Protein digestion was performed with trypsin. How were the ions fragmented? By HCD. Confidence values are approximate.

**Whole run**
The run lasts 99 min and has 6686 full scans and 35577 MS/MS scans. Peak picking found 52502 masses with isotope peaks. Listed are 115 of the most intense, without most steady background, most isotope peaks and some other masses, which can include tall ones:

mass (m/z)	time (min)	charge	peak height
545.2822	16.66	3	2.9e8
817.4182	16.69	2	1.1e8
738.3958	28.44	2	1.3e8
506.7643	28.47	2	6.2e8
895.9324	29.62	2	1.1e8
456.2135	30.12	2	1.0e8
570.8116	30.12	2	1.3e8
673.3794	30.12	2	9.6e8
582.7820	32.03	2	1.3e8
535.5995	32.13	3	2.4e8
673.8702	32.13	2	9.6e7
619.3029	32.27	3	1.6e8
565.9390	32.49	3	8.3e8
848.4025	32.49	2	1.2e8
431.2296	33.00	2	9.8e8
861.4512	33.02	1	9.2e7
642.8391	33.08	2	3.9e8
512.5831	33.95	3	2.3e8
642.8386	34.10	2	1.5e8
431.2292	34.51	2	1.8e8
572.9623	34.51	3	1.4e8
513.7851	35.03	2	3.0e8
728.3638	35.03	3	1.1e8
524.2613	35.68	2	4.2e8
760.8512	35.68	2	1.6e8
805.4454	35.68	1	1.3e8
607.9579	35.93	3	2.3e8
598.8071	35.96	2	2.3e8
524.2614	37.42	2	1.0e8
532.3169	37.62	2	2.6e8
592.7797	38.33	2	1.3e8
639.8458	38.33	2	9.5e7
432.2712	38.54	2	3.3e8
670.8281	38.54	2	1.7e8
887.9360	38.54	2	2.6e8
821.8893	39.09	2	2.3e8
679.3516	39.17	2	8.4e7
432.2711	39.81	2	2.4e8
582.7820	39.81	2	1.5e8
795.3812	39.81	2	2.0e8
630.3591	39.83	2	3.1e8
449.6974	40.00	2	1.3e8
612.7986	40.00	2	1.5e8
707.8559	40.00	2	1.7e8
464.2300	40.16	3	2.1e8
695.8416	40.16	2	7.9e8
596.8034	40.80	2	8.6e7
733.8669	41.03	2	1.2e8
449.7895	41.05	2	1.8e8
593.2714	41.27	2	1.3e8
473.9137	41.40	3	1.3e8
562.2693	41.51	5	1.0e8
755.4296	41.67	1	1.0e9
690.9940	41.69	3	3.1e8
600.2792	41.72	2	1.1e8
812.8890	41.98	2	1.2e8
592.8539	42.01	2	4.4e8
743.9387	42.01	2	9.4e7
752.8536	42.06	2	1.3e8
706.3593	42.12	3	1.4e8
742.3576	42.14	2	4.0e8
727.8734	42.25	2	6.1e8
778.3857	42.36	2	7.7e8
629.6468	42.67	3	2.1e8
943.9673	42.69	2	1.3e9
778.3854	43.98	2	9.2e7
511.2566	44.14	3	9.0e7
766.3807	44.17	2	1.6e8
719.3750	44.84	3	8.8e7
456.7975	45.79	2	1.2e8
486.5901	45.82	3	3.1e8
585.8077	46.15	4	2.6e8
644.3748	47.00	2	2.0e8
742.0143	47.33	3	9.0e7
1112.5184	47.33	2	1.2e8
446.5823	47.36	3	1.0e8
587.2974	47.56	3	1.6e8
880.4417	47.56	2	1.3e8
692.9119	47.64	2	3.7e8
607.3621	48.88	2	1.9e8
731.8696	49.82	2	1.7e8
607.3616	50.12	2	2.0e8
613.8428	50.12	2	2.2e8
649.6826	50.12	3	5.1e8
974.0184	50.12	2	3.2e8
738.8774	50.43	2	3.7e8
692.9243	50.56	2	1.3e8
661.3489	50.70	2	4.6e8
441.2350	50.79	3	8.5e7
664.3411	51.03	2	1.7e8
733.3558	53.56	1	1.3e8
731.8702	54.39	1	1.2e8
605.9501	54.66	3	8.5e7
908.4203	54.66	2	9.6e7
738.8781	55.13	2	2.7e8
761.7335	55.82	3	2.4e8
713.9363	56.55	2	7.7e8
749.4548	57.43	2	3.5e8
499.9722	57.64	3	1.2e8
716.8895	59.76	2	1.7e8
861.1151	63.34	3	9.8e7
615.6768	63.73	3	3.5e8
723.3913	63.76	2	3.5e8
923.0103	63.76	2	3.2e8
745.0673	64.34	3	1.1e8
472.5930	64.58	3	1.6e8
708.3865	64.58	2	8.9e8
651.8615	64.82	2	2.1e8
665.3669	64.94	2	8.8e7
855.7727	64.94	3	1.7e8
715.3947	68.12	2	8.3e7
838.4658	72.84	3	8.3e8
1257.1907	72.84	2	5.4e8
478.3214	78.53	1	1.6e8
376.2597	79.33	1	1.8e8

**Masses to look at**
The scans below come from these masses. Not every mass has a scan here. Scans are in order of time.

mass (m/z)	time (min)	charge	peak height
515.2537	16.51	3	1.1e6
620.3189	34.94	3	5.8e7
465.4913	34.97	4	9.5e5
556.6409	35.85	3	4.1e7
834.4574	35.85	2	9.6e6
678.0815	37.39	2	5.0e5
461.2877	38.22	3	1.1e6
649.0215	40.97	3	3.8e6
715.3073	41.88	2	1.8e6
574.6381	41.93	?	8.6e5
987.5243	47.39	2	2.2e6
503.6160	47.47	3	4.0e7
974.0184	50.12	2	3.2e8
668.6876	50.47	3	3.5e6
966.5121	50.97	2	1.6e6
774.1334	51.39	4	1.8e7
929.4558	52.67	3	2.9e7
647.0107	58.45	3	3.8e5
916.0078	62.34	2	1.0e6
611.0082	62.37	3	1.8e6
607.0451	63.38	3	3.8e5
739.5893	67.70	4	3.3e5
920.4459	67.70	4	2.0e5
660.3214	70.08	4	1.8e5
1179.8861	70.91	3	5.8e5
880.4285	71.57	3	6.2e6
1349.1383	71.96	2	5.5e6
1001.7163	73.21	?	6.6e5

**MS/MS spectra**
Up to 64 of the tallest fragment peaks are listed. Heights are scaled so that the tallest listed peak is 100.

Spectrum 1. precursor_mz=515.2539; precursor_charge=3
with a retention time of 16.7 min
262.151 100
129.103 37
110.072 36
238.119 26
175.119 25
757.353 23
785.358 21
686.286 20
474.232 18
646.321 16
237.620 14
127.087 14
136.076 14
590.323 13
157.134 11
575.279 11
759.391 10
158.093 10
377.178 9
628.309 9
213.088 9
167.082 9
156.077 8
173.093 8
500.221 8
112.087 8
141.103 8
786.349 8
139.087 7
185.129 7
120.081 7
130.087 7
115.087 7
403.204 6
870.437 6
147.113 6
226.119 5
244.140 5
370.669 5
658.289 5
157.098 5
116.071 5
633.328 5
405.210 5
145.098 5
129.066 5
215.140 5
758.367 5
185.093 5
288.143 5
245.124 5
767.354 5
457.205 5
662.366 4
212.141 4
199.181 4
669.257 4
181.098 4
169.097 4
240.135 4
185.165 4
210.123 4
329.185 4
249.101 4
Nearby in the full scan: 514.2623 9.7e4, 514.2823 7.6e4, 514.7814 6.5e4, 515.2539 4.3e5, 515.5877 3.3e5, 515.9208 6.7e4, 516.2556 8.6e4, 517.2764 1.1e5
Top hit: N[Deamidated]NRNEGVLATPDSR
Chance of being right: 45%
Could also be: NNRN[Deamidated]EGVLATPDSR, 30%; NN[Deamidated]RNEGVLATPDSR, 20%
Matched peaks (best match):
262.151 100 (y2)
129.103 37 (GV-CO internal)
110.072 36 (n/a)
238.119 26 (n/a)
175.119 25 (y1)
757.353 23 (n/a)
785.358 21 (b7)
686.286 20 (b6)
474.232 18 (y4)
646.321 16 (y6)
237.620 14 (y4²⁺)
127.087 14 (n/a)
136.076 14 (n/a)
590.323 13 (n/a)
157.134 11 (LA-CO internal)
575.279 11 (y5)
759.391 10 (n/a)
158.093 10 (y1-NH3)
377.178 9 (y3)
628.309 9 (y6-H2O)
213.088 9 (PD internal)
167.082 9 (n/a)
156.077 8 (n/a)
173.093 8 (AT internal)
500.221 8 (b4)
112.087 8 (R-NH3 immonium)
141.103 8 (n/a)
786.349 8 (n/a)
139.087 7 (n/a)
185.129 7 (LA internal)
120.081 7 (n/a)
130.087 7 (n/a)
115.087 7 (n/a)
403.204 6 (n/a)
870.437 6 (n/a)
147.113 6 (n/a)
226.119 5 (n/a)
244.140 5 (y2-H2O)
370.669 5 (n/a)
658.289 5 (a6)
157.098 5 (GV internal)
116.071 5 (n/a)
633.328 5 (n/a)
405.210 5 (n/a)
145.098 5 (AT-CO internal)
129.066 5 (n/a)
215.140 5 (n/a)
758.367 5 (n/a)
185.093 5 (PD-CO internal)
288.143 5 (y5²⁺)
245.124 5 (y2-NH3)
767.354 5 (n/a)
457.205 5 (y4-NH3)
662.366 4 (n/a)
212.141 4 (n/a)
199.181 4 (n/a)
669.257 4 (b6-NH3)
181.098 4 (n/a)
169.097 4 (n/a)
240.135 4 (n/a)
185.165 4 (n/a)
210.123 4 (n/a)
329.185 4 (n/a)
249.101 4 (n/a)

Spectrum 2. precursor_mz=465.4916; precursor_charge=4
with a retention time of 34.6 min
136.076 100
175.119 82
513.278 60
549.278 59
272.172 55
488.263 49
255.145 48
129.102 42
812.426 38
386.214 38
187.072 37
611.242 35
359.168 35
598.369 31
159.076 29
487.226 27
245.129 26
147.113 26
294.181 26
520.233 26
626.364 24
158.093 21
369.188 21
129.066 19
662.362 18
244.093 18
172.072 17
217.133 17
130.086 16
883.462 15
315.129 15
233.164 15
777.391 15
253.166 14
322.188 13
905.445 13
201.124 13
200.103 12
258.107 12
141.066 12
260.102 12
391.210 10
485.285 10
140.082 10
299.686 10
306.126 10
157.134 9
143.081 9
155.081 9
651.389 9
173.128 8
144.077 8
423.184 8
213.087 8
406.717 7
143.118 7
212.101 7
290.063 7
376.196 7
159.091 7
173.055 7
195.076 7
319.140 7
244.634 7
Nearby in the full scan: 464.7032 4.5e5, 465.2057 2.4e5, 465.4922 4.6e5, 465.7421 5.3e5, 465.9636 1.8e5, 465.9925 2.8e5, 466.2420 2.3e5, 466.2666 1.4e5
Top hit: IRENIADAAGADLYNPR
Chance of being right: 99%
Matched peaks:
136.076 100 (Y immonium)
175.119 82 (y1)
513.278 60 (b4)
549.278 59 (y4)
272.172 55 (y2)
488.263 49 (n/a)
255.145 48 (y2-NH3)
129.102 42 (n/a)
812.426 38 (b7)
386.214 38 (y3)
187.072 37 (AD internal)
611.242 35 (n/a)
359.168 35 (n/a)
598.369 31 (a5)
159.076 29 (AD-CO internal)
487.226 27 (n/a)
245.129 26 (n/a)
147.113 26 (n/a)
294.181 26 (n/a)
520.233 26 (n/a)
626.364 24 (b5)
158.093 21 (y1-NH3)
369.188 21 (y3-NH3)
129.066 19 (AG internal)
662.362 18 (y5)
244.093 18 (EN internal)
172.072 17 (n/a)
217.133 17 (n/a)
130.086 16 (n/a)
883.462 15 (b8)
315.129 15 (DAAG internal)
233.164 15 (n/a)
777.391 15 (y6)
253.166 14 (b2-NH3)
322.188 13 (n/a)
905.445 13 (y8)
201.124 13 (n/a)
200.103 12 (AAG internal)
258.107 12 (ADA internal)
141.066 12 (n/a)
260.102 12 (n/a)
391.210 10 (n/a)
485.285 10 (a4)
140.082 10 (n/a)
299.686 10 (n/a)
306.126 10 (n/a)
157.134 9 (n/a)
143.081 9 (AA internal)
155.081 9 (n/a)
651.389 9 (n/a)
173.128 8 (n/a)
144.077 8 (n/a)
423.184 8 (n/a)
213.087 8 (n/a)
406.717 7 (b7²⁺)
143.118 7 (n/a)
212.101 7 (NP internal)
290.063 7 (n/a)
376.196 7 (n/a)
159.091 7 (n/a)
173.055 7 (n/a)
195.076 7 (n/a)
319.140 7 (n/a)
244.634 7 (n/a)

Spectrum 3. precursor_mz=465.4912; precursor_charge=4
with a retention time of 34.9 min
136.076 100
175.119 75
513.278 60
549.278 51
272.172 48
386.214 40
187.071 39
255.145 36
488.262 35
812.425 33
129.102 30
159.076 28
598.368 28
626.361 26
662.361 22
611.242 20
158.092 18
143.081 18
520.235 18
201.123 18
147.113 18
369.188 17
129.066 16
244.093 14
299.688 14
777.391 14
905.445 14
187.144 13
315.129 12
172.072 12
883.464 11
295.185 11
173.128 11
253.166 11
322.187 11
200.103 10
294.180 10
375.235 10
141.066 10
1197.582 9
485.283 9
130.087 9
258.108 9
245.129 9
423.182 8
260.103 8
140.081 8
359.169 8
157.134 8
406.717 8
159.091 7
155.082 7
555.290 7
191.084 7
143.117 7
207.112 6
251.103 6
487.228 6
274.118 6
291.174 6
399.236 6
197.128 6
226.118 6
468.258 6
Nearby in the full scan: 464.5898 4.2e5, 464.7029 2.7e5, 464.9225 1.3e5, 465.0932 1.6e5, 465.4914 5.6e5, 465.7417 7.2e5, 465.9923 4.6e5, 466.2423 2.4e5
The same precursor as scan 2 and at about the same time. Shared peaks include scan 2's b8, y1, y2, y3, y4, y5, y6 and y8.
Top hit: IRENIADAAGADLYNPR
Chance of being right: 99%
Matched peaks:
136.076 100 (Y immonium)
175.119 75 (y1)
513.278 60 (b4)
549.278 51 (y4)
272.172 48 (y2)
386.214 40 (y3)
187.071 39 (AD internal)
255.145 36 (y2-NH3)
488.262 35 (n/a)
812.425 33 (b7)
129.102 30 (n/a)
159.076 28 (AD-CO internal)
598.368 28 (a5)
626.361 26 (b5)
662.361 22 (y5)
611.242 20 (n/a)
158.092 18 (y1-NH3)
143.081 18 (AA internal)
520.235 18 (n/a)
201.123 18 (n/a)
147.113 18 (n/a)
369.188 17 (y3-NH3)
129.066 16 (AG internal)
244.093 14 (EN internal)
299.688 14 (n/a)
777.391 14 (y6)
905.445 14 (y8)
187.144 13 (n/a)
315.129 12 (DAAG internal)
172.072 12 (n/a)
883.464 11 (b8)
295.185 11 (n/a)
173.128 11 (n/a)
253.166 11 (b2-NH3)
322.187 11 (n/a)
200.103 10 (AAG internal)
294.180 10 (n/a)
375.235 10 (n/a)
141.066 10 (n/a)
1197.582 9 (b12)
485.283 9 (a4)
130.087 9 (n/a)
258.108 9 (ADA internal)
245.129 9 (n/a)
423.182 8 (n/a)
260.103 8 (n/a)
140.081 8 (n/a)
359.169 8 (n/a)
157.134 8 (n/a)
406.717 8 (b7²⁺)
159.091 7 (n/a)
155.082 7 (n/a)
555.290 7 (n/a)
191.084 7 (n/a)
143.117 7 (n/a)
207.112 6 (n/a)
251.103 6 (n/a)
487.228 6 (n/a)
274.118 6 (n/a)
291.174 6 (n/a)
399.236 6 (b3)
197.128 6 (n/a)
226.118 6 (n/a)
468.258 6 (n/a)

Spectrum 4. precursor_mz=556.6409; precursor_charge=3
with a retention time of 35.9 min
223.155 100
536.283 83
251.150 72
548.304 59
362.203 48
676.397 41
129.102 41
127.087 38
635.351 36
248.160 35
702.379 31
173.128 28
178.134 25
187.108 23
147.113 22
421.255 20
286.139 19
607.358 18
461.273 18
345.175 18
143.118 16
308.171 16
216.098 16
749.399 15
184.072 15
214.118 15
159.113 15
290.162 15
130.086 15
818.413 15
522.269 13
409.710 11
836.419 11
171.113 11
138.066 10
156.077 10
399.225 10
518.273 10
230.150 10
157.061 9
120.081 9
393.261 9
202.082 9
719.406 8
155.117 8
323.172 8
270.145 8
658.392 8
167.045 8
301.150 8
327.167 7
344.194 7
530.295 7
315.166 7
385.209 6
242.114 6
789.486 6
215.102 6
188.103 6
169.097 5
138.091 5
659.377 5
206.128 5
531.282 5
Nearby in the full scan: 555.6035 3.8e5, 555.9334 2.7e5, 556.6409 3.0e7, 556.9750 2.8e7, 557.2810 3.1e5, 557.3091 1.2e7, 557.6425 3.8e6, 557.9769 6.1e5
Top hit: HIGIDVNSIK[Carbamyl]SVNTK
Chance of being right: 90%
Matched peaks:
223.155 100 (a2)
536.283 83 (b5)
251.150 72 (b2)
548.304 59 (y5)
362.203 48 (y3)
676.397 41 (n/a)
129.102 41 (y1-H2O)
127.087 38 (n/a)
635.351 36 (b6)
248.160 35 (y2)
702.379 31 (y6-NH3)
173.128 28 (n/a)
178.134 25 (n/a)
187.108 23 (SV internal)
147.113 22 (y1)
421.255 20 (b4)
286.139 19 (GID internal)
607.358 18 (a6)
461.273 18 (y4)
345.175 18 (y3-NH3)
143.118 16 (IG-CO internal)
308.171 16 (b3)
216.098 16 (NT internal)
749.399 15 (b7)
184.072 15 (NS-H2O internal)
214.118 15 (VN internal)
159.113 15 (SV-CO internal)
290.162 15 (b3-H2O)
130.086 15 (y1-NH3)
818.413 15 (b8-H2O)
522.269 13 (n/a)
409.710 11 (b8-H2O²⁺)
836.419 11 (b8)
171.113 11 (IG internal)
138.066 10 (n/a)
156.077 10 (n/a)
399.225 10 (IGID internal)
518.273 10 (b5-H2O)
230.150 10 (y2-H2O)
157.061 9 (n/a)
120.081 9 (n/a)
393.261 9 (a4)
202.082 9 (NS internal)
719.406 8 (y6)
155.117 8 (n/a)
323.172 8 (n/a)
270.145 8 (n/a)
658.392 8 (n/a)
167.045 8 (n/a)
301.150 8 (VNS internal)
327.167 7 (n/a)
344.194 7 (y3-H2O)
530.295 7 (y5-H2O)
315.166 7 (NSI internal)
385.209 6 (GIDV internal)
242.114 6 (n/a)
789.486 6 (n/a)
215.102 6 (DV internal)
188.103 6 (NT-CO internal)
169.097 5 (SV-H2O internal)
138.091 5 (n/a)
659.377 5 (n/a)
206.128 5 (n/a)
531.282 5 (y5-NH3)

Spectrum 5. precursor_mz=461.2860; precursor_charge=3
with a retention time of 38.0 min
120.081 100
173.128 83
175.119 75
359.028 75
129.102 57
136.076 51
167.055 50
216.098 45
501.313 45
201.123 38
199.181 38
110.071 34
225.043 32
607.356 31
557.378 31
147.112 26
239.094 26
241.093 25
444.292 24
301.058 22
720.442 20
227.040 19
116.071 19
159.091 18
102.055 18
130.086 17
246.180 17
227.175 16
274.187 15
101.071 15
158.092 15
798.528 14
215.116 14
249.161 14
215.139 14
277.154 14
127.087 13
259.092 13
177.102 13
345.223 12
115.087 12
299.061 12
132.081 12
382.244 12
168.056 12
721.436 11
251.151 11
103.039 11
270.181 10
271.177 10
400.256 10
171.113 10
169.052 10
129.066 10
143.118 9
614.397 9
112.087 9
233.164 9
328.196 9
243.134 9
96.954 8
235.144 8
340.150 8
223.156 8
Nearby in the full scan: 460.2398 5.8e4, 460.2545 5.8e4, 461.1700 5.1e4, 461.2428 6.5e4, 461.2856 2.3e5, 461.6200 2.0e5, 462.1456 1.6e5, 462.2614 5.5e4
Top hit: unknown

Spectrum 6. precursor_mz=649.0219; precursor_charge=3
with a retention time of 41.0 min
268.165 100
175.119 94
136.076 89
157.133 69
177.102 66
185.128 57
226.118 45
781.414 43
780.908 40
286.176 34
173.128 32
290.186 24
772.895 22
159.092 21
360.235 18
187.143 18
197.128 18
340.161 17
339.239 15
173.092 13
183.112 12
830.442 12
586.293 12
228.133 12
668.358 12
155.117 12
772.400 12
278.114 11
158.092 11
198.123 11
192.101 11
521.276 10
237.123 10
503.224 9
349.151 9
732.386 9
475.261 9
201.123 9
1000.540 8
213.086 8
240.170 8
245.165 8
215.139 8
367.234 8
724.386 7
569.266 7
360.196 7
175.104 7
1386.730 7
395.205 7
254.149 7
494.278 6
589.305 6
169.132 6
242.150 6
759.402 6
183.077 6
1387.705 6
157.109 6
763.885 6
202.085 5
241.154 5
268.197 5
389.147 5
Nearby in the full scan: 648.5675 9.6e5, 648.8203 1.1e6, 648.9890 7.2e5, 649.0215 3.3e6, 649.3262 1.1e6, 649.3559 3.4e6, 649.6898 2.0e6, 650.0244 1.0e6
Top hit: ALTVPQNYAVAAK[Methyl]SLNDR
Chance of being right: 25%
Could also be: ALTVPQNYAVAAKSLND[Methyl]R, 10%
Matched peaks (best match):
268.165 100 (b3-H2O)
175.119 94 (y1)
136.076 89 (Y immonium)
157.133 69 (a2)
177.102 66 (n/a)
185.128 57 (b2)
226.118 45 (PQ internal)
781.414 43 (y14²⁺ iso1)
780.908 40 (y14²⁺)
286.176 34 (b3)
173.128 32 (TV-CO internal)
290.186 24 (n/a)
772.895 22 (n/a)
159.092 21 (n/a)
360.235 18 (n/a)
187.143 18 (LT-CO internal)
197.128 18 (VP internal)
340.161 17 (PQN internal)
339.239 15 (n/a)
173.092 13 (n/a)
183.112 12 (TV-H2O internal)
830.442 12 (y15²⁺)
586.293 12 (y5-H2O)
228.133 12 (LN internal)
668.358 12 (y12²⁺)
155.117 12 (n/a)
772.400 12 (y14-NH3²⁺)
278.114 11 (NY internal)
158.092 11 (y1-NH3)
198.123 11 (PQ-CO internal)
192.101 11 (n/a)
521.276 10 (n/a)
237.123 10 (n/a)
503.224 9 (PQNY internal)
349.151 9 (NYA internal)
732.386 9 (y13²⁺)
475.261 9 (n/a)
201.123 9 (TV internal)
1000.540 8 (n/a)
213.086 8 (n/a)
240.170 8 (n/a)
245.165 8 (n/a)
215.139 8 (LT internal)
367.234 8 (b4-H2O)
724.386 7 (n/a)
569.266 7 (n/a)
360.196 7 (n/a)
175.104 7 (n/a)
1386.730 7 (n/a)
395.205 7 (n/a)
254.149 7 (n/a)
494.278 6 (y9²⁺)
589.305 6 (n/a)
169.132 6 (VP-CO internal)
242.150 6 (AVA internal)
759.402 6 (n/a)
183.077 6 (n/a)
1387.705 6 (n/a)
157.109 6 (y1-H2O)
763.885 6 (n/a)
202.085 5 (n/a)
241.154 5 (n/a)
268.197 5 (n/a)
389.147 5 (n/a)

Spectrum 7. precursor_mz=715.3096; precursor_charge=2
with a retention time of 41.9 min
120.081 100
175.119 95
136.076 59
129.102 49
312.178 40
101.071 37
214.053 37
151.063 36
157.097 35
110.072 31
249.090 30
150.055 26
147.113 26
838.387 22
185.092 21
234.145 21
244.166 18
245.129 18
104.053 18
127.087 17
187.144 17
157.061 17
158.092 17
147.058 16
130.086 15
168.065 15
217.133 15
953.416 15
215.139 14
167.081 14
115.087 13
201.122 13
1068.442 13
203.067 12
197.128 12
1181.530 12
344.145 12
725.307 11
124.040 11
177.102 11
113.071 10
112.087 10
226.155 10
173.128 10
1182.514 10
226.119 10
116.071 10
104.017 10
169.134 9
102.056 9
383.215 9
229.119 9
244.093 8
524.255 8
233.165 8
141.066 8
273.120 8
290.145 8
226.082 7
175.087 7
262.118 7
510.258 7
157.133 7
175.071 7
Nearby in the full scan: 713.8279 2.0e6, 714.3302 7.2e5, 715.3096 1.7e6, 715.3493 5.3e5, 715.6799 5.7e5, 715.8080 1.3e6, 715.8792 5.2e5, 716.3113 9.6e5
Top hit: TM[Oxidation]LDDLC[Propionamide]NFDR
Chance of being right: 70%
Matched peaks:
120.081 100 (F immonium)
175.119 95 (y1)
136.076 59 (n/a)
129.102 49 (n/a)
312.178 40 (n/a)
101.071 37 (n/a)
214.053 37 (n/a)
151.063 36 (n/a)
157.097 35 (n/a)
110.072 31 (n/a)
249.090 30 (b2)
150.055 26 (n/a)
147.113 26 (n/a)
838.387 22 (y6)
185.092 21 (b2-CH4SO)
234.145 21 (n/a)
244.166 18 (n/a)
245.129 18 (n/a)
104.053 18 (M immonium)
127.087 17 (n/a)
187.144 17 (n/a)
157.061 17 (n/a)
158.092 17 (y1-NH3)
147.058 16 (n/a)
130.086 15 (n/a)
168.065 15 (n/a)
217.133 15 (n/a)
953.416 15 (y7)
215.139 14 (n/a)
167.081 14 (n/a)
115.087 13 (n/a)
201.122 13 (n/a)
1068.442 13 (y8)
203.067 12 (n/a)
197.128 12 (n/a)
1181.530 12 (y9)
344.145 12 (LDD internal)
725.307 11 (y5)
124.040 11 (n/a)
177.102 11 (n/a)
113.071 10 (n/a)
112.087 10 (R-NH3 immonium)
226.155 10 (n/a)
173.128 10 (n/a)
1182.514 10 (n/a)
226.119 10 (n/a)
116.071 10 (n/a)
104.017 10 (n/a)
169.134 9 (n/a)
102.056 9 (n/a)
383.215 9 (n/a)
229.119 9 (n/a)
244.093 8 (n/a)
524.255 8 (n/a)
233.165 8 (n/a)
141.066 8 (n/a)
273.120 8 (y2-NH3)
290.145 8 (y2)
226.082 7 (n/a)
175.087 7 (n/a)
262.118 7 (n/a)
510.258 7 (n/a)
157.133 7 (n/a)
175.071 7 (n/a)

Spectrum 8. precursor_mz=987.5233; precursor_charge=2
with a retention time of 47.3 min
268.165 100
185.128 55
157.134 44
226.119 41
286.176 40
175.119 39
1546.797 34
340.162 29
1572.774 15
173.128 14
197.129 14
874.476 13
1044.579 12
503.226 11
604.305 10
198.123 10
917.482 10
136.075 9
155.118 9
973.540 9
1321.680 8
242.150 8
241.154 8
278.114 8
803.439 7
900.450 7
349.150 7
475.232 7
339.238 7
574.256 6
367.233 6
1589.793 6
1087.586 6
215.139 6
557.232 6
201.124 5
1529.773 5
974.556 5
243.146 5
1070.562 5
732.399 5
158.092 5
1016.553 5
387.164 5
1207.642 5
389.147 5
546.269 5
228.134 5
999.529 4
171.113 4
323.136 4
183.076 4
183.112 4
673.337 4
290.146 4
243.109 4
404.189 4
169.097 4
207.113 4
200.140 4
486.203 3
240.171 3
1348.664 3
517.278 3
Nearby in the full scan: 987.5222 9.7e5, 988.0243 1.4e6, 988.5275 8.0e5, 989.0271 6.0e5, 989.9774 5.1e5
Top hit: no reliable match

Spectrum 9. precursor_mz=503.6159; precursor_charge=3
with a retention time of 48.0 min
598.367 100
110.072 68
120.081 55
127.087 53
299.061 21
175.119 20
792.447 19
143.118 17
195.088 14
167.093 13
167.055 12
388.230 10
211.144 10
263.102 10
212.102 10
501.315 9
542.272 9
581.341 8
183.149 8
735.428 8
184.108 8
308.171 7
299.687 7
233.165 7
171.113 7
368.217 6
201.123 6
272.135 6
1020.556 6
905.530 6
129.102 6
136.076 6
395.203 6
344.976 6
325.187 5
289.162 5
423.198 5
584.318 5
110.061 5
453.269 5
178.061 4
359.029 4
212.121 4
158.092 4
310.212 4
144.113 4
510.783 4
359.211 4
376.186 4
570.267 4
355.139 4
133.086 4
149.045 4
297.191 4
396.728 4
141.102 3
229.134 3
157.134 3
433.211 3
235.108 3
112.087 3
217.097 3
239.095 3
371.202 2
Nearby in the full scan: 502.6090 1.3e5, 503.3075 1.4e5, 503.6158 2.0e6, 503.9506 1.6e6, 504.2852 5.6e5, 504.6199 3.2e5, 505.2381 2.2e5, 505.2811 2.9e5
Top hit: K[Carbamyl]GLFDLGHPLVNR
Chance of being right: 75%
Could also be: [Carbamyl]-KGLFDLGHPLVNR, 15%
Matched peaks (best match):
598.367 100 (y5)
110.072 68 (H immonium)
120.081 55 (F immonium)
127.087 53 (n/a)
299.061 21 (n/a)
175.119 20 (y1)
792.447 19 (y7)
143.118 17 (GL-CO internal)
195.088 14 (GH internal)
167.093 13 (GH-CO internal)
167.055 12 (n/a)
388.230 10 (y3)
211.144 10 (PL internal)
263.102 10 (FD internal)
212.102 10 (b2-NH3)
501.315 9 (y4)
542.272 9 (n/a)
581.341 8 (y5-NH3)
183.149 8 (PL-CO internal)
735.428 8 (y6)
184.108 8 (n/a)
308.171 7 (LGH internal)
299.687 7 (y5²⁺)
233.165 7 (n/a)
171.113 7 (GL internal)
368.217 6 (y6²⁺)
201.123 6 (n/a)
272.135 6 (y2-NH3)
1020.556 6 (y9)
905.530 6 (y8)
129.102 6 (n/a)
136.076 6 (n/a)
395.203 6 (n/a)
344.976 6 (n/a)
325.187 5 (b3-NH3)
289.162 5 (y2)
423.198 5 (DLGH internal)
584.318 5 (y10²⁺)
110.061 5 (n/a)
453.269 5 (y8²⁺)
178.061 4 (n/a)
359.029 4 (n/a)
212.121 4 (n/a)
158.092 4 (y1-NH3)
310.212 4 (PLV internal)
144.113 4 (a1)
510.783 4 (y9²⁺)
359.211 4 (n/a)
376.186 4 (LFD internal)
570.267 4 (n/a)
355.139 4 (n/a)
133.086 4 (n/a)
149.045 4 (n/a)
297.191 4 (n/a)
396.728 4 (y7²⁺)
141.102 3 (n/a)
229.134 3 (n/a)
157.134 3 (n/a)
433.211 3 (GLFD internal)
235.108 3 (FD-CO internal)
112.087 3 (R-NH3 immonium)
217.097 3 (n/a)
239.095 3 (n/a)
371.202 2 (y3-NH3)

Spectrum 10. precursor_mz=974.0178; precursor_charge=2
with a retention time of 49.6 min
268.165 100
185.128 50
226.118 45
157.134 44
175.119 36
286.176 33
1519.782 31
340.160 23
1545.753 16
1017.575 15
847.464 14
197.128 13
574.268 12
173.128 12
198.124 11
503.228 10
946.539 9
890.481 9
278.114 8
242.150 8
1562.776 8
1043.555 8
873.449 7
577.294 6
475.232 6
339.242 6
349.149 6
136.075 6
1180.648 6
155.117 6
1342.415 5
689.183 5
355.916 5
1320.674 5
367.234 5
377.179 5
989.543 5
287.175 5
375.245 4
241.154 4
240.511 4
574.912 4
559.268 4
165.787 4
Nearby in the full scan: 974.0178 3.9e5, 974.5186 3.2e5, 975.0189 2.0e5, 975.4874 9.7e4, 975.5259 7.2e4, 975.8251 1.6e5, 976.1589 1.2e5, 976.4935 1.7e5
Top hit: not identified

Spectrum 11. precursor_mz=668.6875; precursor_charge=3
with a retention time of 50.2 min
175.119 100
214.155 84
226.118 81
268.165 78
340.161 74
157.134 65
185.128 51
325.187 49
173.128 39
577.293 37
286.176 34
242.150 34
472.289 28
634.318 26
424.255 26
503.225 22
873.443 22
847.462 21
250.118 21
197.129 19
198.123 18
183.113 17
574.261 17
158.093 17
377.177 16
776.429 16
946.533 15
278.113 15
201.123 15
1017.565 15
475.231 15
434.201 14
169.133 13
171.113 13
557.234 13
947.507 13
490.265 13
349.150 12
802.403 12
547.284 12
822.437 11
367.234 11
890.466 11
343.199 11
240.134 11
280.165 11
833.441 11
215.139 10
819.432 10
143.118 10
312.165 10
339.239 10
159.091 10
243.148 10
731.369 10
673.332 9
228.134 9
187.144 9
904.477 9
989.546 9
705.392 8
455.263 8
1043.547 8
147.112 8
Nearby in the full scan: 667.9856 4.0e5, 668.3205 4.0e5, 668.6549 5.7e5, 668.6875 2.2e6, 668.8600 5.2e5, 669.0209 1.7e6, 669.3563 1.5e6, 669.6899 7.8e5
Top hit: none found

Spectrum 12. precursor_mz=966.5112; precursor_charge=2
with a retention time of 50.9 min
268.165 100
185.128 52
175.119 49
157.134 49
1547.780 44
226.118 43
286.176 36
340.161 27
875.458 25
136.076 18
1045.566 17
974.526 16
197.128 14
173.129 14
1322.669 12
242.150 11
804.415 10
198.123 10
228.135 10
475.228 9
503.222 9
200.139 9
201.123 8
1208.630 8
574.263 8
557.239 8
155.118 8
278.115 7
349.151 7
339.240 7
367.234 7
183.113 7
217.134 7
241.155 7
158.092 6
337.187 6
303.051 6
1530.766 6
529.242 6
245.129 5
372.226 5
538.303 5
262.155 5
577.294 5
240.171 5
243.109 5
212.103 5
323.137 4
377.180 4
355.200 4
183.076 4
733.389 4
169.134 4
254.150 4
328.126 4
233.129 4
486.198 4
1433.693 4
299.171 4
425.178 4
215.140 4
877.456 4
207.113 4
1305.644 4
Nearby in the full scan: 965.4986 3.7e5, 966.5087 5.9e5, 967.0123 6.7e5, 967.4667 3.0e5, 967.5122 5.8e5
Top hit: ALTVPQNYAVAAK[Formyl]SLSDR
Chance of being right: 90%
Matched peaks:
268.165 100 (b3-H2O)
185.128 52 (b2)
175.119 49 (y1)
157.134 49 (a2)
1547.780 44 (y14)
226.118 43 (PQ internal)
286.176 36 (b3)
340.161 27 (PQN internal)
875.458 25 (y8)
136.076 18 (Y immonium)
1045.566 17 (y10)
974.526 16 (y9)
197.128 14 (VP internal)
173.129 14 (TV-CO internal)
1322.669 12 (y12)
242.150 11 (AVA internal)
804.415 10 (y7)
198.123 10 (PQ-CO internal)
228.135 10 (AK[Formyl] internal)
475.228 9 (n/a)
503.222 9 (PQNY internal)
200.139 9 (AK[Formyl]-CO internal)
201.123 8 (TV internal)
1208.630 8 (y11)
574.263 8 (PQNYA internal)
557.239 8 (n/a)
155.118 8 (n/a)
278.115 7 (NY internal)
349.151 7 (NYA internal)
339.240 7 (n/a)
367.234 7 (b4-H2O)
183.113 7 (TV-H2O internal)
217.134 7 (n/a)
241.155 7 (n/a)
158.092 6 (y1-NH3)
337.187 6 (n/a)
303.051 6 (n/a)
1530.766 6 (y14-NH3)
529.242 6 (n/a)
245.129 5 (n/a)
372.226 5 (n/a)
538.303 5 (n/a)
262.155 5 (n/a)
577.294 5 (y5)
240.171 5 (n/a)
243.109 5 (QN internal)
212.103 5 (n/a)
323.137 4 (n/a)
377.180 4 (y3)
355.200 4 (n/a)
183.076 4 (n/a)
733.389 4 (y6)
169.134 4 (VP-CO internal)
254.150 4 (n/a)
328.126 4 (n/a)
233.129 4 (n/a)
486.198 4 (n/a)
1433.693 4 (y13-NH3)
299.171 4 (AAK[Formyl] internal)
425.178 4 (n/a)
215.140 4 (LT internal)
877.456 4 (n/a)
207.113 4 (n/a)
1305.644 4 (y12-NH3)

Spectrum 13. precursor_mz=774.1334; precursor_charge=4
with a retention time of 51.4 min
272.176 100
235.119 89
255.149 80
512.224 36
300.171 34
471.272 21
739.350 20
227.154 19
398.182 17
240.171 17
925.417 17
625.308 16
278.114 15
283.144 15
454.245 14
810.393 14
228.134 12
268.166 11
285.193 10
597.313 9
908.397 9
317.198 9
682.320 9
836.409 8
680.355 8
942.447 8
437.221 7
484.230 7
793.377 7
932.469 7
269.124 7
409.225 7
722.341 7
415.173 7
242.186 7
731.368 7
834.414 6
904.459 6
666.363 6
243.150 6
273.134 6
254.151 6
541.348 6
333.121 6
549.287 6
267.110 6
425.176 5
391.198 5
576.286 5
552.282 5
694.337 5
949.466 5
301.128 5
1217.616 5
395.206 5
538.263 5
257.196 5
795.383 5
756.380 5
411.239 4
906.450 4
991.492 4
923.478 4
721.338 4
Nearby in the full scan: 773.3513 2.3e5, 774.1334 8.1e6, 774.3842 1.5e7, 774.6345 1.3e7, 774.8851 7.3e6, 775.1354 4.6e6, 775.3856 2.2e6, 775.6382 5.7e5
Top hit: no reliable match

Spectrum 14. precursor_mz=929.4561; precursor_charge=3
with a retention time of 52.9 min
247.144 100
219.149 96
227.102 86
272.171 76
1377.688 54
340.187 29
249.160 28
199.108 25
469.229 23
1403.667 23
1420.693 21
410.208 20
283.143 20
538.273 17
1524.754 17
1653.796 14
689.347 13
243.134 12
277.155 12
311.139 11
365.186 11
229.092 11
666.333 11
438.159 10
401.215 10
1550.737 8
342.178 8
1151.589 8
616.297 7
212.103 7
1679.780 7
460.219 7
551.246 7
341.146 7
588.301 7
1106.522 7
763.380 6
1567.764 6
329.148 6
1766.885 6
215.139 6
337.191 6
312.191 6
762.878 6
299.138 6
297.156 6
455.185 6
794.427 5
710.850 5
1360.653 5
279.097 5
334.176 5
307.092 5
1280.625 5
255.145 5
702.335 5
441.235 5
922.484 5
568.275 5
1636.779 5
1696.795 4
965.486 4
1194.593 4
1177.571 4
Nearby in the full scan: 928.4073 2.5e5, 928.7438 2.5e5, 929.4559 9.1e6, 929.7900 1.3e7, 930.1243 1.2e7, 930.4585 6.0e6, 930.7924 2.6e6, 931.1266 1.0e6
Top hit: no confident match

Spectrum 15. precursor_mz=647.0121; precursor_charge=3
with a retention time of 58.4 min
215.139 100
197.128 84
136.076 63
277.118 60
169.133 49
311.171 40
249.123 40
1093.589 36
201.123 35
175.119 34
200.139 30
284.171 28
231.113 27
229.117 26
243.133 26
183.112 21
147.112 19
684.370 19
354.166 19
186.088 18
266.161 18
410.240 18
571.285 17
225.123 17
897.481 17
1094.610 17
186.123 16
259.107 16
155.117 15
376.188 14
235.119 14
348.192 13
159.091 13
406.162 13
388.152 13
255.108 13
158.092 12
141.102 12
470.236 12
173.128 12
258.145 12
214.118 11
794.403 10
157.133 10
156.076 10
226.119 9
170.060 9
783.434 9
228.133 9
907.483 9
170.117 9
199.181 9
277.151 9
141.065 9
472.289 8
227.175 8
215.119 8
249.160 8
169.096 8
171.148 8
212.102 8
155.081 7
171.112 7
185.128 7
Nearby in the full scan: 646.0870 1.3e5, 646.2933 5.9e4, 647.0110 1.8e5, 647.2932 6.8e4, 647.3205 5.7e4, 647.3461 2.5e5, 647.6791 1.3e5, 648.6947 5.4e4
Top hit: EIEFEVVPVNVLTGEHK
Chance of being right: 99%
Matched peaks:
215.139 100 (a2)
197.128 84 (n/a)
136.076 63 (n/a)
277.118 60 (n/a)
169.133 49 (n/a)
311.171 40 (PVN internal)
249.123 40 (n/a)
1093.589 36 (y10)
201.123 35 (n/a)
175.119 34 (n/a)
200.139 30 (n/a)
284.171 28 (y2)
231.113 27 (n/a)
229.117 26 (n/a)
243.133 26 (b2)
183.112 21 (n/a)
147.112 19 (y1)
684.370 19 (y6)
354.166 19 (b3-H2O)
186.088 18 (n/a)
266.161 18 (y2-H2O)
410.240 18 (VPVN internal)
571.285 17 (y5)
225.123 17 (b2-H2O)
897.481 17 (y8)
1094.610 17 (n/a)
186.123 16 (n/a)
259.107 16 (n/a)
155.117 15 (n/a)
376.188 14 (FEV internal)
235.119 14 (n/a)
348.192 13 (n/a)
159.091 13 (n/a)
406.162 13 (EFE internal)
388.152 13 (EFE-H2O internal)
255.108 13 (n/a)
158.092 12 (n/a)
141.102 12 (n/a)
470.236 12 (y4)
173.128 12 (n/a)
258.145 12 (n/a)
214.118 11 (n/a)
794.403 10 (n/a)
157.133 10 (n/a)
156.076 10 (n/a)
226.119 9 (n/a)
170.060 9 (n/a)
783.434 9 (y7)
228.133 9 (n/a)
907.483 9 (n/a)
170.117 9 (n/a)
199.181 9 (n/a)
277.151 9 (n/a)
141.065 9 (n/a)
472.289 8 (n/a)
227.175 8 (n/a)
215.119 8 (n/a)
249.160 8 (n/a)
169.096 8 (n/a)
171.148 8 (n/a)
212.102 8 (n/a)
155.081 7 (n/a)
171.112 7 (n/a)
185.128 7 (n/a)

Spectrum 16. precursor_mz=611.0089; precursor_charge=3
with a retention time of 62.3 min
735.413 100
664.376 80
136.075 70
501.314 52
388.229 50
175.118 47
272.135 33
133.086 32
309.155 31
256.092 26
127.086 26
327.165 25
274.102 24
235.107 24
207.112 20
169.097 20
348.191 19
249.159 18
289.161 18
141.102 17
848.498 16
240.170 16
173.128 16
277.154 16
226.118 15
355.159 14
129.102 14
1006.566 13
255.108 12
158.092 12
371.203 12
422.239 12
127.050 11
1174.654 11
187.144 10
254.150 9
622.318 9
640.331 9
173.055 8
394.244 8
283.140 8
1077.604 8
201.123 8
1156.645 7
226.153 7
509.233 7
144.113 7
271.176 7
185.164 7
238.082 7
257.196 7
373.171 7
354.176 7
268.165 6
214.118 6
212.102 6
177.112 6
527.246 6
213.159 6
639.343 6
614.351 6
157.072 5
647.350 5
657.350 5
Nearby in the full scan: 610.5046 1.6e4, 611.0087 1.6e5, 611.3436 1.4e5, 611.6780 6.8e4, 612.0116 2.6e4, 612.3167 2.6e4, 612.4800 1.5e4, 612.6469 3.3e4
Top hit: GDTVK[Carbamyl]LPAGTIAYLVNR
Chance of being right: 90%
Matched peaks:
735.413 100 (y6)
664.376 80 (y5)
136.075 70 (Y immonium)
501.314 52 (y4)
388.229 50 (y3)
175.118 47 (y1)
272.135 33 (y2-NH3)
133.086 32 (n/a)
309.155 31 (n/a)
256.092 26 (b3-H2O)
127.086 26 (n/a)
327.165 25 (PAGT internal)
274.102 24 (b3)
235.107 24 (AY internal)
207.112 20 (AY-CO internal)
169.097 20 (PA internal)
348.191 19 (IAY internal)
249.159 18 (YL-CO internal)
289.161 18 (y2)
141.102 17 (PA-CO internal)
848.498 16 (y7)
240.170 16 (n/a)
173.128 16 (TV-CO internal)
277.154 16 (YL internal)
226.118 15 (PAG internal)
355.159 14 (b4-H2O)
129.102 14 (n/a)
1006.566 13 (y9)
255.108 12 (n/a)
158.092 12 (y1-NH3)
371.203 12 (y3-NH3)
422.239 12 (n/a)
127.050 11 (n/a)
1174.654 11 (y11)
187.144 10 (n/a)
254.150 9 (n/a)
622.318 9 (n/a)
640.331 9 (b6-NH3)
173.055 8 (b2)
394.244 8 (n/a)
283.140 8 (n/a)
1077.604 8 (y10)
201.123 8 (TV internal)
1156.645 7 (y11-H2O)
226.153 7 (n/a)
509.233 7 (n/a)
144.113 7 (n/a)
271.176 7 (VK[Carbamyl] internal)
185.164 7 (LV-CO internal)
238.082 7 (n/a)
257.196 7 (n/a)
373.171 7 (b4)
354.176 7 (n/a)
268.165 6 (n/a)
214.118 6 (VN internal)
212.102 6 (n/a)
177.112 6 (n/a)
527.246 6 (b5-NH3)
213.159 6 (LV internal)
639.343 6 (b6-H2O)
614.351 6 (n/a)
157.072 5 (n/a)
647.350 5 (y5-NH3)
657.350 5 (b6)

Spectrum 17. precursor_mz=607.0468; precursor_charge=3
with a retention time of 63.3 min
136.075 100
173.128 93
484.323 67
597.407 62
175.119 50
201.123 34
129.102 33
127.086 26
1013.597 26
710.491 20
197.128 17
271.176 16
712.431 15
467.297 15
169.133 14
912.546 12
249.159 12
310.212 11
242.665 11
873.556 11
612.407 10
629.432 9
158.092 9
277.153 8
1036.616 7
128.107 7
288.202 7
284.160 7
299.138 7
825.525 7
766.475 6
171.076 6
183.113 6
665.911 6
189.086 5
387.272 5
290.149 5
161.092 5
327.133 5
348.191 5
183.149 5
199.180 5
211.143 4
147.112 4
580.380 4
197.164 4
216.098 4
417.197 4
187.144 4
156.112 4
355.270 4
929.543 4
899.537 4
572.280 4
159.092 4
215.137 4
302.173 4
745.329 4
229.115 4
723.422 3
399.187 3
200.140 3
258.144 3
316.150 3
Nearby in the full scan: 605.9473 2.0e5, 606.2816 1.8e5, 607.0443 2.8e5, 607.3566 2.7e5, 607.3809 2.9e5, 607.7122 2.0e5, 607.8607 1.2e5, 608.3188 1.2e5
Top hit: KLITGVK[Carbamyl]YYILPVIR
Chance of being right: 90%
Matched peaks:
136.075 100 (Y immonium)
173.128 93 (n/a)
484.323 67 (y4)
597.407 62 (y5)
175.119 50 (y1)
201.123 34 (n/a)
129.102 33 (n/a)
127.086 26 (n/a)
1013.597 26 (n/a)
710.491 20 (y6)
197.128 17 (PV internal)
271.176 16 (y2-NH3)
712.431 15 (n/a)
467.297 15 (y4-NH3)
169.133 14 (b3-H2O²⁺)
912.546 12 (n/a)
249.159 12 (YI-CO internal)
310.212 11 (LPV internal)
242.665 11 (y4²⁺)
873.556 11 (y7)
612.407 10 (b6)
629.432 9 (n/a)
158.092 9 (y1-NH3)
277.153 8 (YI internal)
1036.616 7 (y8)
128.107 7 (n/a)
288.202 7 (y2)
284.160 7 (n/a)
299.138 7 (YY-CO internal)
825.525 7 (n/a)
766.475 6 (n/a)
171.076 6 (n/a)
183.113 6 (n/a)
665.911 6 (n/a)
189.086 5 (n/a)
387.272 5 (y3)
290.149 5 (n/a)
161.092 5 (n/a)
327.133 5 (YY internal)
348.191 5 (n/a)
183.149 5 (LP-CO internal)
199.180 5 (n/a)
211.143 4 (LP internal)
147.112 4 (n/a)
580.380 4 (y5-NH3)
197.164 4 (n/a)
216.098 4 (n/a)
417.197 4 (n/a)
187.144 4 (IT-CO internal)
156.112 4 (n/a)
355.270 4 (b3)
929.543 4 (b8-NH3)
899.537 4 (n/a)
572.280 4 (n/a)
159.092 4 (n/a)
215.137 4 (IT internal)
302.173 4 (n/a)
745.329 4 (n/a)
229.115 4 (n/a)
723.422 3 (n/a)
399.187 3 (n/a)
200.140 3 (n/a)
258.144 3 (TGV internal)
316.150 3 (n/a)

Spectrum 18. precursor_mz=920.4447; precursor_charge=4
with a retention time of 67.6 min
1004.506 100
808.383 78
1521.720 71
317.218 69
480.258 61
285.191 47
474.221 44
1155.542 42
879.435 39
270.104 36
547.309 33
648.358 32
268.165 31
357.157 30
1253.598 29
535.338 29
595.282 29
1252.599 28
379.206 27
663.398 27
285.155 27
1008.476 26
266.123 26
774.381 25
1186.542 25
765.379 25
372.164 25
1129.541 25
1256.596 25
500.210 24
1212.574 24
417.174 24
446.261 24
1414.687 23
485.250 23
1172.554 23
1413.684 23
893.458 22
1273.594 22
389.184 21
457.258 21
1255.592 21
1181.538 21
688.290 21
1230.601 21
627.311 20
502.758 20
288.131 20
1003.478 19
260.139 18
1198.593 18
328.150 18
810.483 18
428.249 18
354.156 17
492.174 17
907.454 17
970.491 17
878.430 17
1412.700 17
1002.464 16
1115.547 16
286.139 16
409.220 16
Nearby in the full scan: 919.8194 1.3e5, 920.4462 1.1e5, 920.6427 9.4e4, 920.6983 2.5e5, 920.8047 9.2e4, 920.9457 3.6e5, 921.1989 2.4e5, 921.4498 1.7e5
Top hit: IK[Carbamyl]LHQFC[Carbamidomethyl]SDTWTILFSHPGDFTPVC[Carbamidomethyl]TTELGK
Chance of being right: 60%
Could also be: [Carbamyl]-IKLHQFC[Carbamidomethyl]SDTWTILFSHPGDFTPVC[Carbamidomethyl]TTELGK, 30%
Matched peaks (best match):
1004.506 100 (y9)
808.383 78 (y7)
1521.720 71 (y14)
317.218 69 (y3)
480.258 61 (n/a)
285.191 47 (b2)
474.221 44 (n/a)
1155.542 42 (n/a)
879.435 39 (n/a)
270.104 36 (n/a)
547.309 33 (y5)
648.358 32 (y6)
268.165 31 (b2-NH3)
357.157 30 (PVC[Carbamidomethyl] internal)
1253.598 29 (n/a)
535.338 29 (b4)
595.282 29 (n/a)
1252.599 28 (n/a)
379.206 27 (LHQ internal)
663.398 27 (b5)
285.155 27 (n/a)
1008.476 26 (n/a)
266.123 26 (HQ internal)
774.381 25 (n/a)
1186.542 25 (n/a)
765.379 25 (n/a)
372.164 25 (FSH internal)
1129.541 25 (n/a)
1256.596 25 (b10-H2O iso1)
500.210 24 (n/a)
1212.574 24 (n/a)
417.174 24 (PGDF internal)
446.261 24 (y4)
1414.687 23 (n/a)
485.250 23 (LFSH internal)
1172.554 23 (b9)
1413.684 23 (n/a)
893.458 22 (n/a)
1273.594 22 (b10)
389.184 21 (TWT internal)
457.258 21 (n/a)
1255.592 21 (b10-H2O)
1181.538 21 (n/a)
688.290 21 (n/a)
1230.601 21 (n/a)
627.311 20 (n/a)
502.758 20 (y9²⁺)
288.131 20 (n/a)
1003.478 19 (y18²⁺)
260.139 18 (n/a)
1198.593 18 (n/a)
328.150 18 (n/a)
810.483 18 (n/a)
428.249 18 (y4-H2O)
354.156 17 (FSH-H2O internal)
492.174 17 (C[Carbamidomethyl]TTE internal)
907.454 17 (y8)
970.491 17 (b7)
878.430 17 (n/a)
1412.700 17 (n/a)
1002.464 16 (n/a)
1115.547 16 (n/a)
286.139 16 (n/a)
409.220 16 (n/a)

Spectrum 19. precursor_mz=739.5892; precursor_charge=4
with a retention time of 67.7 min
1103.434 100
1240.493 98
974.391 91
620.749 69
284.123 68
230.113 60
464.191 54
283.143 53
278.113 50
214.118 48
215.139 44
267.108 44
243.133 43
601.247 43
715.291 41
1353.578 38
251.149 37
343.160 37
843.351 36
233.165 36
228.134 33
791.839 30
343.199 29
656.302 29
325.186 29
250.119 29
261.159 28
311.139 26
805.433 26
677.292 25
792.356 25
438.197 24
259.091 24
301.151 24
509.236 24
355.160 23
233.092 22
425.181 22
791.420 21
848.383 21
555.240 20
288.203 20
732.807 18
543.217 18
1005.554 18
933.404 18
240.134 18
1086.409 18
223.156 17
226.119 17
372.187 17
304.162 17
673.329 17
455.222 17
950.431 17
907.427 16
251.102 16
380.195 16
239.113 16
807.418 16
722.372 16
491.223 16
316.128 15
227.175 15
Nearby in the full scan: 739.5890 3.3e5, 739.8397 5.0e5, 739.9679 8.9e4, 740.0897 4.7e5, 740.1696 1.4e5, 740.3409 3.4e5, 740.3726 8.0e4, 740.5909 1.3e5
Top hit: APADK[Carbamyl]FYNYFLTQLHEMQNHC[Carbamidomethyl]ER
Chance of being right: 40%
Could also be: [Carbamyl]-APADKFYNYFLTQLHEMQNHC[Carbamidomethyl]ER, 40%
Matched peaks (best match):
1103.434 100 (y8)
1240.493 98 (y9)
974.391 91 (y7)
620.749 69 (y9²⁺)
284.123 68 (PAD internal)
230.113 60 (TQ internal)
464.191 54 (y3)
283.143 53 (FY-CO internal)
278.113 50 (YN internal)
214.118 48 (n/a)
215.139 44 (LT internal)
267.108 44 (HE internal)
243.133 43 (n/a)
601.247 43 (y4)
715.291 41 (y5)
1353.578 38 (y10)
251.149 37 (LH internal)
343.160 37 (n/a)
843.351 36 (y6)
233.165 36 (FL-CO internal)
228.134 33 (n/a)
791.839 30 (y12²⁺)
343.199 29 (LTQ internal)
656.302 29 (b6-NH3)
325.186 29 (LTQ-H2O internal)
250.119 29 (YN-CO internal)
261.159 28 (FL internal)
311.139 26 (FY internal)
805.433 26 (n/a)
677.292 25 (y10²⁺)
792.356 25 (n/a)
438.197 24 (n/a)
259.091 24 (n/a)
301.151 24 (n/a)
509.236 24 (b5-NH3)
355.160 23 (b4)
233.092 22 (n/a)
425.181 22 (FYN internal)
791.420 21 (n/a)
848.383 21 (y13²⁺)
555.240 20 (n/a)
288.203 20 (n/a)
732.807 18 (y11-NH3²⁺)
543.217 18 (y8-H2O²⁺)
1005.554 18 (n/a)
933.404 18 (b8-NH3)
240.134 18 (b3)
1086.409 18 (y8-NH3)
223.156 17 (LH-CO internal)
226.119 17 (n/a)
372.187 17 (n/a)
304.162 17 (y2)
673.329 17 (b6)
455.222 17 (PADK[Carbamyl] internal)
950.431 17 (b8)
907.427 16 (n/a)
251.102 16 (n/a)
380.195 16 (LHE internal)
239.113 16 (HE-CO internal)
807.418 16 (n/a)
722.372 16 (n/a)
491.223 16 (n/a)
316.128 15 (n/a)
227.175 15 (n/a)

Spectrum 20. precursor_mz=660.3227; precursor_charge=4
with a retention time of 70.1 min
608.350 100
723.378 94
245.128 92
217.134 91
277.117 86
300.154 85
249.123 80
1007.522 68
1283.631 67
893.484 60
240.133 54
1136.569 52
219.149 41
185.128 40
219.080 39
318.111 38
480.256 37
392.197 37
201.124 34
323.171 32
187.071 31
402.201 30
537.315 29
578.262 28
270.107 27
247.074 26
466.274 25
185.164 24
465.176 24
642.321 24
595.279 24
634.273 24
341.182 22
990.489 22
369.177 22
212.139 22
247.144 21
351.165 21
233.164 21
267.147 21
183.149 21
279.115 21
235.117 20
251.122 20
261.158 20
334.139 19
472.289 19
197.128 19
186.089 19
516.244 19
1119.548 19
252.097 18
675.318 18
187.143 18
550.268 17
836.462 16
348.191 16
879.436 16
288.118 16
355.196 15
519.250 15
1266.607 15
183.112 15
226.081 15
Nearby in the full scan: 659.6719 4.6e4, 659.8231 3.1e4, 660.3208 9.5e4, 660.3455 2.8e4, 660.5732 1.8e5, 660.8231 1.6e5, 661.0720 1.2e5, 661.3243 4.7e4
Top hit: not identified

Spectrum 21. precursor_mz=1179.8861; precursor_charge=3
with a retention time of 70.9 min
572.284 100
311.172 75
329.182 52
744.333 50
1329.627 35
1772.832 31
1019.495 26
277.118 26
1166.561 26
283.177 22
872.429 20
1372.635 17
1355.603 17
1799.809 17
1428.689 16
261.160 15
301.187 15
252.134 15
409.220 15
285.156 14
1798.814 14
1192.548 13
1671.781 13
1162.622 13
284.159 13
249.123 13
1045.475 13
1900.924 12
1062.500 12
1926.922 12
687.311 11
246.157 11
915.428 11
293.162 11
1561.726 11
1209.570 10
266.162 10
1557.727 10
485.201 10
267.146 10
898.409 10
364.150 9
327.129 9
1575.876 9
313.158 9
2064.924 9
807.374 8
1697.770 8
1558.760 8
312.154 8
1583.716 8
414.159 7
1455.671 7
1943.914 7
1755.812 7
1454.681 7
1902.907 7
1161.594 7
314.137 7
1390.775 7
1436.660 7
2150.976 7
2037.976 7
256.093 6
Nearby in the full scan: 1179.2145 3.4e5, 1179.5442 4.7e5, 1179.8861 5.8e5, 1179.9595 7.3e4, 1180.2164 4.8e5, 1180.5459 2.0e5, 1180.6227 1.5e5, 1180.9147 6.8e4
Top hit: [Carbamidomethyl]-EGAADQTTKALSELAMDSSTTLNAAESSAGDGAGPR
Chance of being right: 15%
Could also be: EGAADQTTK[Carbamidomethyl]ALSELAMDSSTTLNAAESSAGDGAGPR, 10%
Matched peaks (best match):
572.284 100 (y6)
311.172 75 (n/a)
329.182 52 (n/a)
744.333 50 (n/a)
1329.627 35 (n/a)
1772.832 31 (b17-NH3)
1019.495 26 (n/a)
277.118 26 (n/a)
1166.561 26 (n/a)
283.177 22 (n/a)
872.429 20 (n/a)
1372.635 17 (y15)
1355.603 17 (y15-NH3)
1799.809 17 (n/a)
1428.689 16 (n/a)
261.160 15 (n/a)
301.187 15 (n/a)
252.134 15 (n/a)
409.220 15 (n/a)
285.156 14 (n/a)
1798.814 14 (n/a)
1192.548 13 (n/a)
1671.781 13 (n/a)
1162.622 13 (n/a)
284.159 13 (n/a)
249.123 13 (n/a)
1045.475 13 (n/a)
1900.924 12 (n/a)
1062.500 12 (n/a)
1926.922 12 (n/a)
687.311 11 (n/a)
246.157 11 (n/a)
915.428 11 (n/a)
293.162 11 (n/a)
1561.726 11 (n/a)
1209.570 10 (n/a)
266.162 10 (n/a)
1557.727 10 (y17-NH3)
485.201 10 (n/a)
267.146 10 (n/a)
898.409 10 (n/a)
364.150 9 (n/a)
327.129 9 (n/a)
1575.876 9 (n/a)
313.158 9 (n/a)
2064.924 9 (b20)
807.374 8 (n/a)
1697.770 8 (n/a)
1558.760 8 (n/a)
312.154 8 (n/a)
1583.716 8 (n/a)
414.159 7 (n/a)
1455.671 7 (b14-NH3)
1943.914 7 (n/a)
1755.812 7 (n/a)
1454.681 7 (n/a)
1902.907 7 (n/a)
1161.594 7 (n/a)
314.137 7 (n/a)
1390.775 7 (n/a)
1436.660 7 (n/a)
2150.976 7 (n/a)
2037.976 7 (n/a)
256.093 6 (n/a)

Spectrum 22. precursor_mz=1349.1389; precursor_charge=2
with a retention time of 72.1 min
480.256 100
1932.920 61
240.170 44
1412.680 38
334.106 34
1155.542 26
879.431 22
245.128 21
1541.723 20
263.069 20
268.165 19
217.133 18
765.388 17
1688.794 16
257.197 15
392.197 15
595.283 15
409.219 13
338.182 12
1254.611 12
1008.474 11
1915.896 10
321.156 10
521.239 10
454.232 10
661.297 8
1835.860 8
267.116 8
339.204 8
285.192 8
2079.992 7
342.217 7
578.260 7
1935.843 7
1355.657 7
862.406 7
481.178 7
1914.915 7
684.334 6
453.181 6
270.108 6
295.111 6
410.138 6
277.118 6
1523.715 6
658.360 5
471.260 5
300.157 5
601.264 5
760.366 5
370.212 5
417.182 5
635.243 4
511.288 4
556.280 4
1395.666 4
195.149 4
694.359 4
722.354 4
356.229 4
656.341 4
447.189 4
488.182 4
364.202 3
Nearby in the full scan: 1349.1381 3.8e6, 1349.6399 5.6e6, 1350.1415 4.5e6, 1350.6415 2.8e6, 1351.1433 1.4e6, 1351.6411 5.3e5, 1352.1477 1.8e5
Top hit: [Carbamyl]-KIADM[Oxidation]FPFFEGTVFENGIDAAYR
Chance of being right: 75%
Could also be: K[Carbamyl]IADM[Oxidation]FPFFEGTVFENGIDAAYR, 10%
Matched peaks (best match):
480.256 100 (y4)
1932.920 61 (n/a)
240.170 44 (n/a)
1412.680 38 (y13)
334.106 34 (ADM[Oxidation] internal)
1155.542 26 (y10)
879.431 22 (y8)
245.128 21 (FP internal)
1541.723 20 (y14)
263.069 20 (DM[Oxidation] internal)
268.165 19 (b2-NH3)
217.133 18 (FP-CO internal)
765.388 17 (y7)
1688.794 16 (y15)
257.197 15 (a2)
392.197 15 (y3-NH3)
595.283 15 (y5)
409.219 13 (y3)
338.182 12 (y2)
1254.611 12 (y11)
1008.474 11 (y9)
1915.896 10 (y17-NH3)
321.156 10 (y2-NH3)
521.239 10 (PFFE internal)
454.232 10 (b4-NH3)
661.297 8 (n/a)
1835.860 8 (y16)
267.116 8 (M[Oxidation]F-CO internal)
339.204 8 (b3-NH3)
285.192 8 (b2)
2079.992 7 (y18)
342.217 7 (n/a)
578.260 7 (y5-NH3)
1935.843 7 (n/a)
1355.657 7 (y12)
862.406 7 (b7)
481.178 7 (ADM[Oxidation]F internal)
1914.915 7 (y17-H2O)
684.334 6 (n/a)
453.181 6 (n/a)
270.108 6 (n/a)
295.111 6 (M[Oxidation]F internal)
410.138 6 (DM[Oxidation]F internal)
277.118 6 (FE internal)
1523.715 6 (y14-H2O)
658.360 5 (n/a)
471.260 5 (b4)
300.157 5 (IAD internal)
601.264 5 (b5-NH3)
760.366 5 (n/a)
370.212 5 (n/a)
417.182 5 (n/a)
635.243 4 (n/a)
511.288 4 (n/a)
556.280 4 (n/a)
1395.666 4 (y13-NH3)
195.149 4 (n/a)
694.359 4 (n/a)
722.354 4 (n/a)
356.229 4 (b3)
656.341 4 (n/a)
447.189 4 (IADM[Oxidation] internal)
488.182 4 (n/a)
364.202 3 (n/a)

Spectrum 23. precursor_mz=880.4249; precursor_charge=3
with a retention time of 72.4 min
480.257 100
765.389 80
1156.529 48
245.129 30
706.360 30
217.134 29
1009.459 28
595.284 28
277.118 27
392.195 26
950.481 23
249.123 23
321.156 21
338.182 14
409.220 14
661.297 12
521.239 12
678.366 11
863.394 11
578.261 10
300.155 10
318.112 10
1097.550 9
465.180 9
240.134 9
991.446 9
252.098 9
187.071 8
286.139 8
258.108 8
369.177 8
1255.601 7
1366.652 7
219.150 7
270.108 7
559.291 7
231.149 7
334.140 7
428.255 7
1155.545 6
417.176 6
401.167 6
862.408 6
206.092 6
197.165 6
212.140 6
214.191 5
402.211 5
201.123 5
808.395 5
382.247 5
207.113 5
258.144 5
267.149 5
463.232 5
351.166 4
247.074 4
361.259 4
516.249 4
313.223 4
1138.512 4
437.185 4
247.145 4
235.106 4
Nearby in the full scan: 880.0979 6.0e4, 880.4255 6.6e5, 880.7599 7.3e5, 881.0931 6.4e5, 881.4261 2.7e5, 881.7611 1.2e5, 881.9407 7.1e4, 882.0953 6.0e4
Top hit: KIADMFPFFEGTVFEN[Deamidated]GIDAAYR
Chance of being right: 98%
Matched peaks:
480.257 100 (y4)
765.389 80 (y7)
1156.529 48 (y10)
245.129 30 (FP internal)
706.360 30 (b6)
217.134 29 (FP-CO internal)
1009.459 28 (y9)
595.284 28 (y5)
277.118 27 (FE internal)
392.195 26 (y3-NH3)
950.481 23 (b8)
249.123 23 (FE-CO internal)
321.156 21 (y2-NH3)
338.182 14 (y2)
409.220 14 (y3)
661.297 12 (n/a)
521.239 12 (PFFE internal)
678.366 11 (a6)
863.394 11 (y8-NH3)
578.261 10 (y5-NH3)
300.155 10 (IAD internal)
318.112 10 (ADM internal)
1097.550 9 (b9)
465.180 9 (ADMF internal)
240.134 9 (GTV-H2O internal)
991.446 9 (y9-H2O)
252.098 9 (n/a)
187.071 8 (AD internal)
286.139 8 (N[Deamidated]GI internal)
258.108 8 (DAA internal)
369.177 8 (n/a)
1255.601 7 (y11)
1366.652 7 (b12-H2O)
219.150 7 (VF-CO internal)
270.108 7 (n/a)
559.291 7 (b5)
231.149 7 (n/a)
334.140 7 (FEG internal)
428.255 7 (b4)
1155.545 6 (n/a)
417.176 6 (n/a)
401.167 6 (N[Deamidated]GID internal)
862.408 6 (y8-H2O)
206.092 6 (n/a)
197.165 6 (n/a)
212.140 6 (n/a)
214.191 5 (a2)
402.211 5 (b7²⁺)
201.123 5 (TV internal)
808.395 5 (n/a)
382.247 5 (n/a)
207.113 5 (AY-CO internal)
258.144 5 (GTV internal)
267.149 5 (n/a)
463.232 5 (y4-NH3)
351.166 4 (n/a)
247.074 4 (DM internal)
361.259 4 (n/a)
516.249 4 (n/a)
313.223 4 (b3)
1138.512 4 (y10-H2O)
437.185 4 (n/a)
247.145 4 (VF internal)
235.106 4 (AY internal)

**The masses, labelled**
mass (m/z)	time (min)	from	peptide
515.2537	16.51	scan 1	N[Deamidated]NRNEGVLATPDSR (site uncertain)
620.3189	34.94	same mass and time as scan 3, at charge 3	IRENIADAAGADLYNPR
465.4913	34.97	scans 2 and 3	IRENIADAAGADLYNPR
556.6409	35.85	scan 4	HIGIDVNSIK[Carbamyl]SVNTK
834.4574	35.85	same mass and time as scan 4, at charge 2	HIGIDVNSIK[Carbamyl]SVNTK
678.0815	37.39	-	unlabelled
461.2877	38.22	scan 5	unlabelled
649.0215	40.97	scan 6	ALTVPQNYAVAAK[Methyl]SLNDR (only a guess)
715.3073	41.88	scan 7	TM[Oxidation]LDDLC[Propionamide]NFDR (uncertain)
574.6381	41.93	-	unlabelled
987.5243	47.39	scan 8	unlabelled
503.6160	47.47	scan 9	K[Carbamyl]GLFDLGHPLVNR (site uncertain)
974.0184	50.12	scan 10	unlabelled
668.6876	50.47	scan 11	unlabelled
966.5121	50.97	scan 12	ALTVPQNYAVAAK[Formyl]SLSDR
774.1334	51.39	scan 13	unlabelled
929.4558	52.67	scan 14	unlabelled
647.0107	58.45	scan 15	EIEFEVVPVNVLTGEHK
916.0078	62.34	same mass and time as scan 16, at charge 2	GDTVK[Carbamyl]LPAGTIAYLVNR
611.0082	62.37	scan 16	GDTVK[Carbamyl]LPAGTIAYLVNR
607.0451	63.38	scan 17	KLITGVK[Carbamyl]YYILPVIR
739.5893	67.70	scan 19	APADK[Carbamyl]FYNYFLTQLHEMQNHC[Carbamidomethyl]ER (site uncertain)
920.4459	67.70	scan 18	IK[Carbamyl]LHQFC[Carbamidomethyl]SDTWTILFSHPGDFTPVC[Carbamidomethyl]TTELGK (site uncertain)
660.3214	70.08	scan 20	unlabelled
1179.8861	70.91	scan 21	[Carbamidomethyl]-EGAADQTTKALSELAMDSSTTLNAAESSAGDGAGPR (only a guess)
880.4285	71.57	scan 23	KIADMFPFFEGTVFEN[Deamidated]GIDAAYR
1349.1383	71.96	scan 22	[Carbamyl]-KIADM[Oxidation]FPFFEGTVFENGIDAAYR (site uncertain)
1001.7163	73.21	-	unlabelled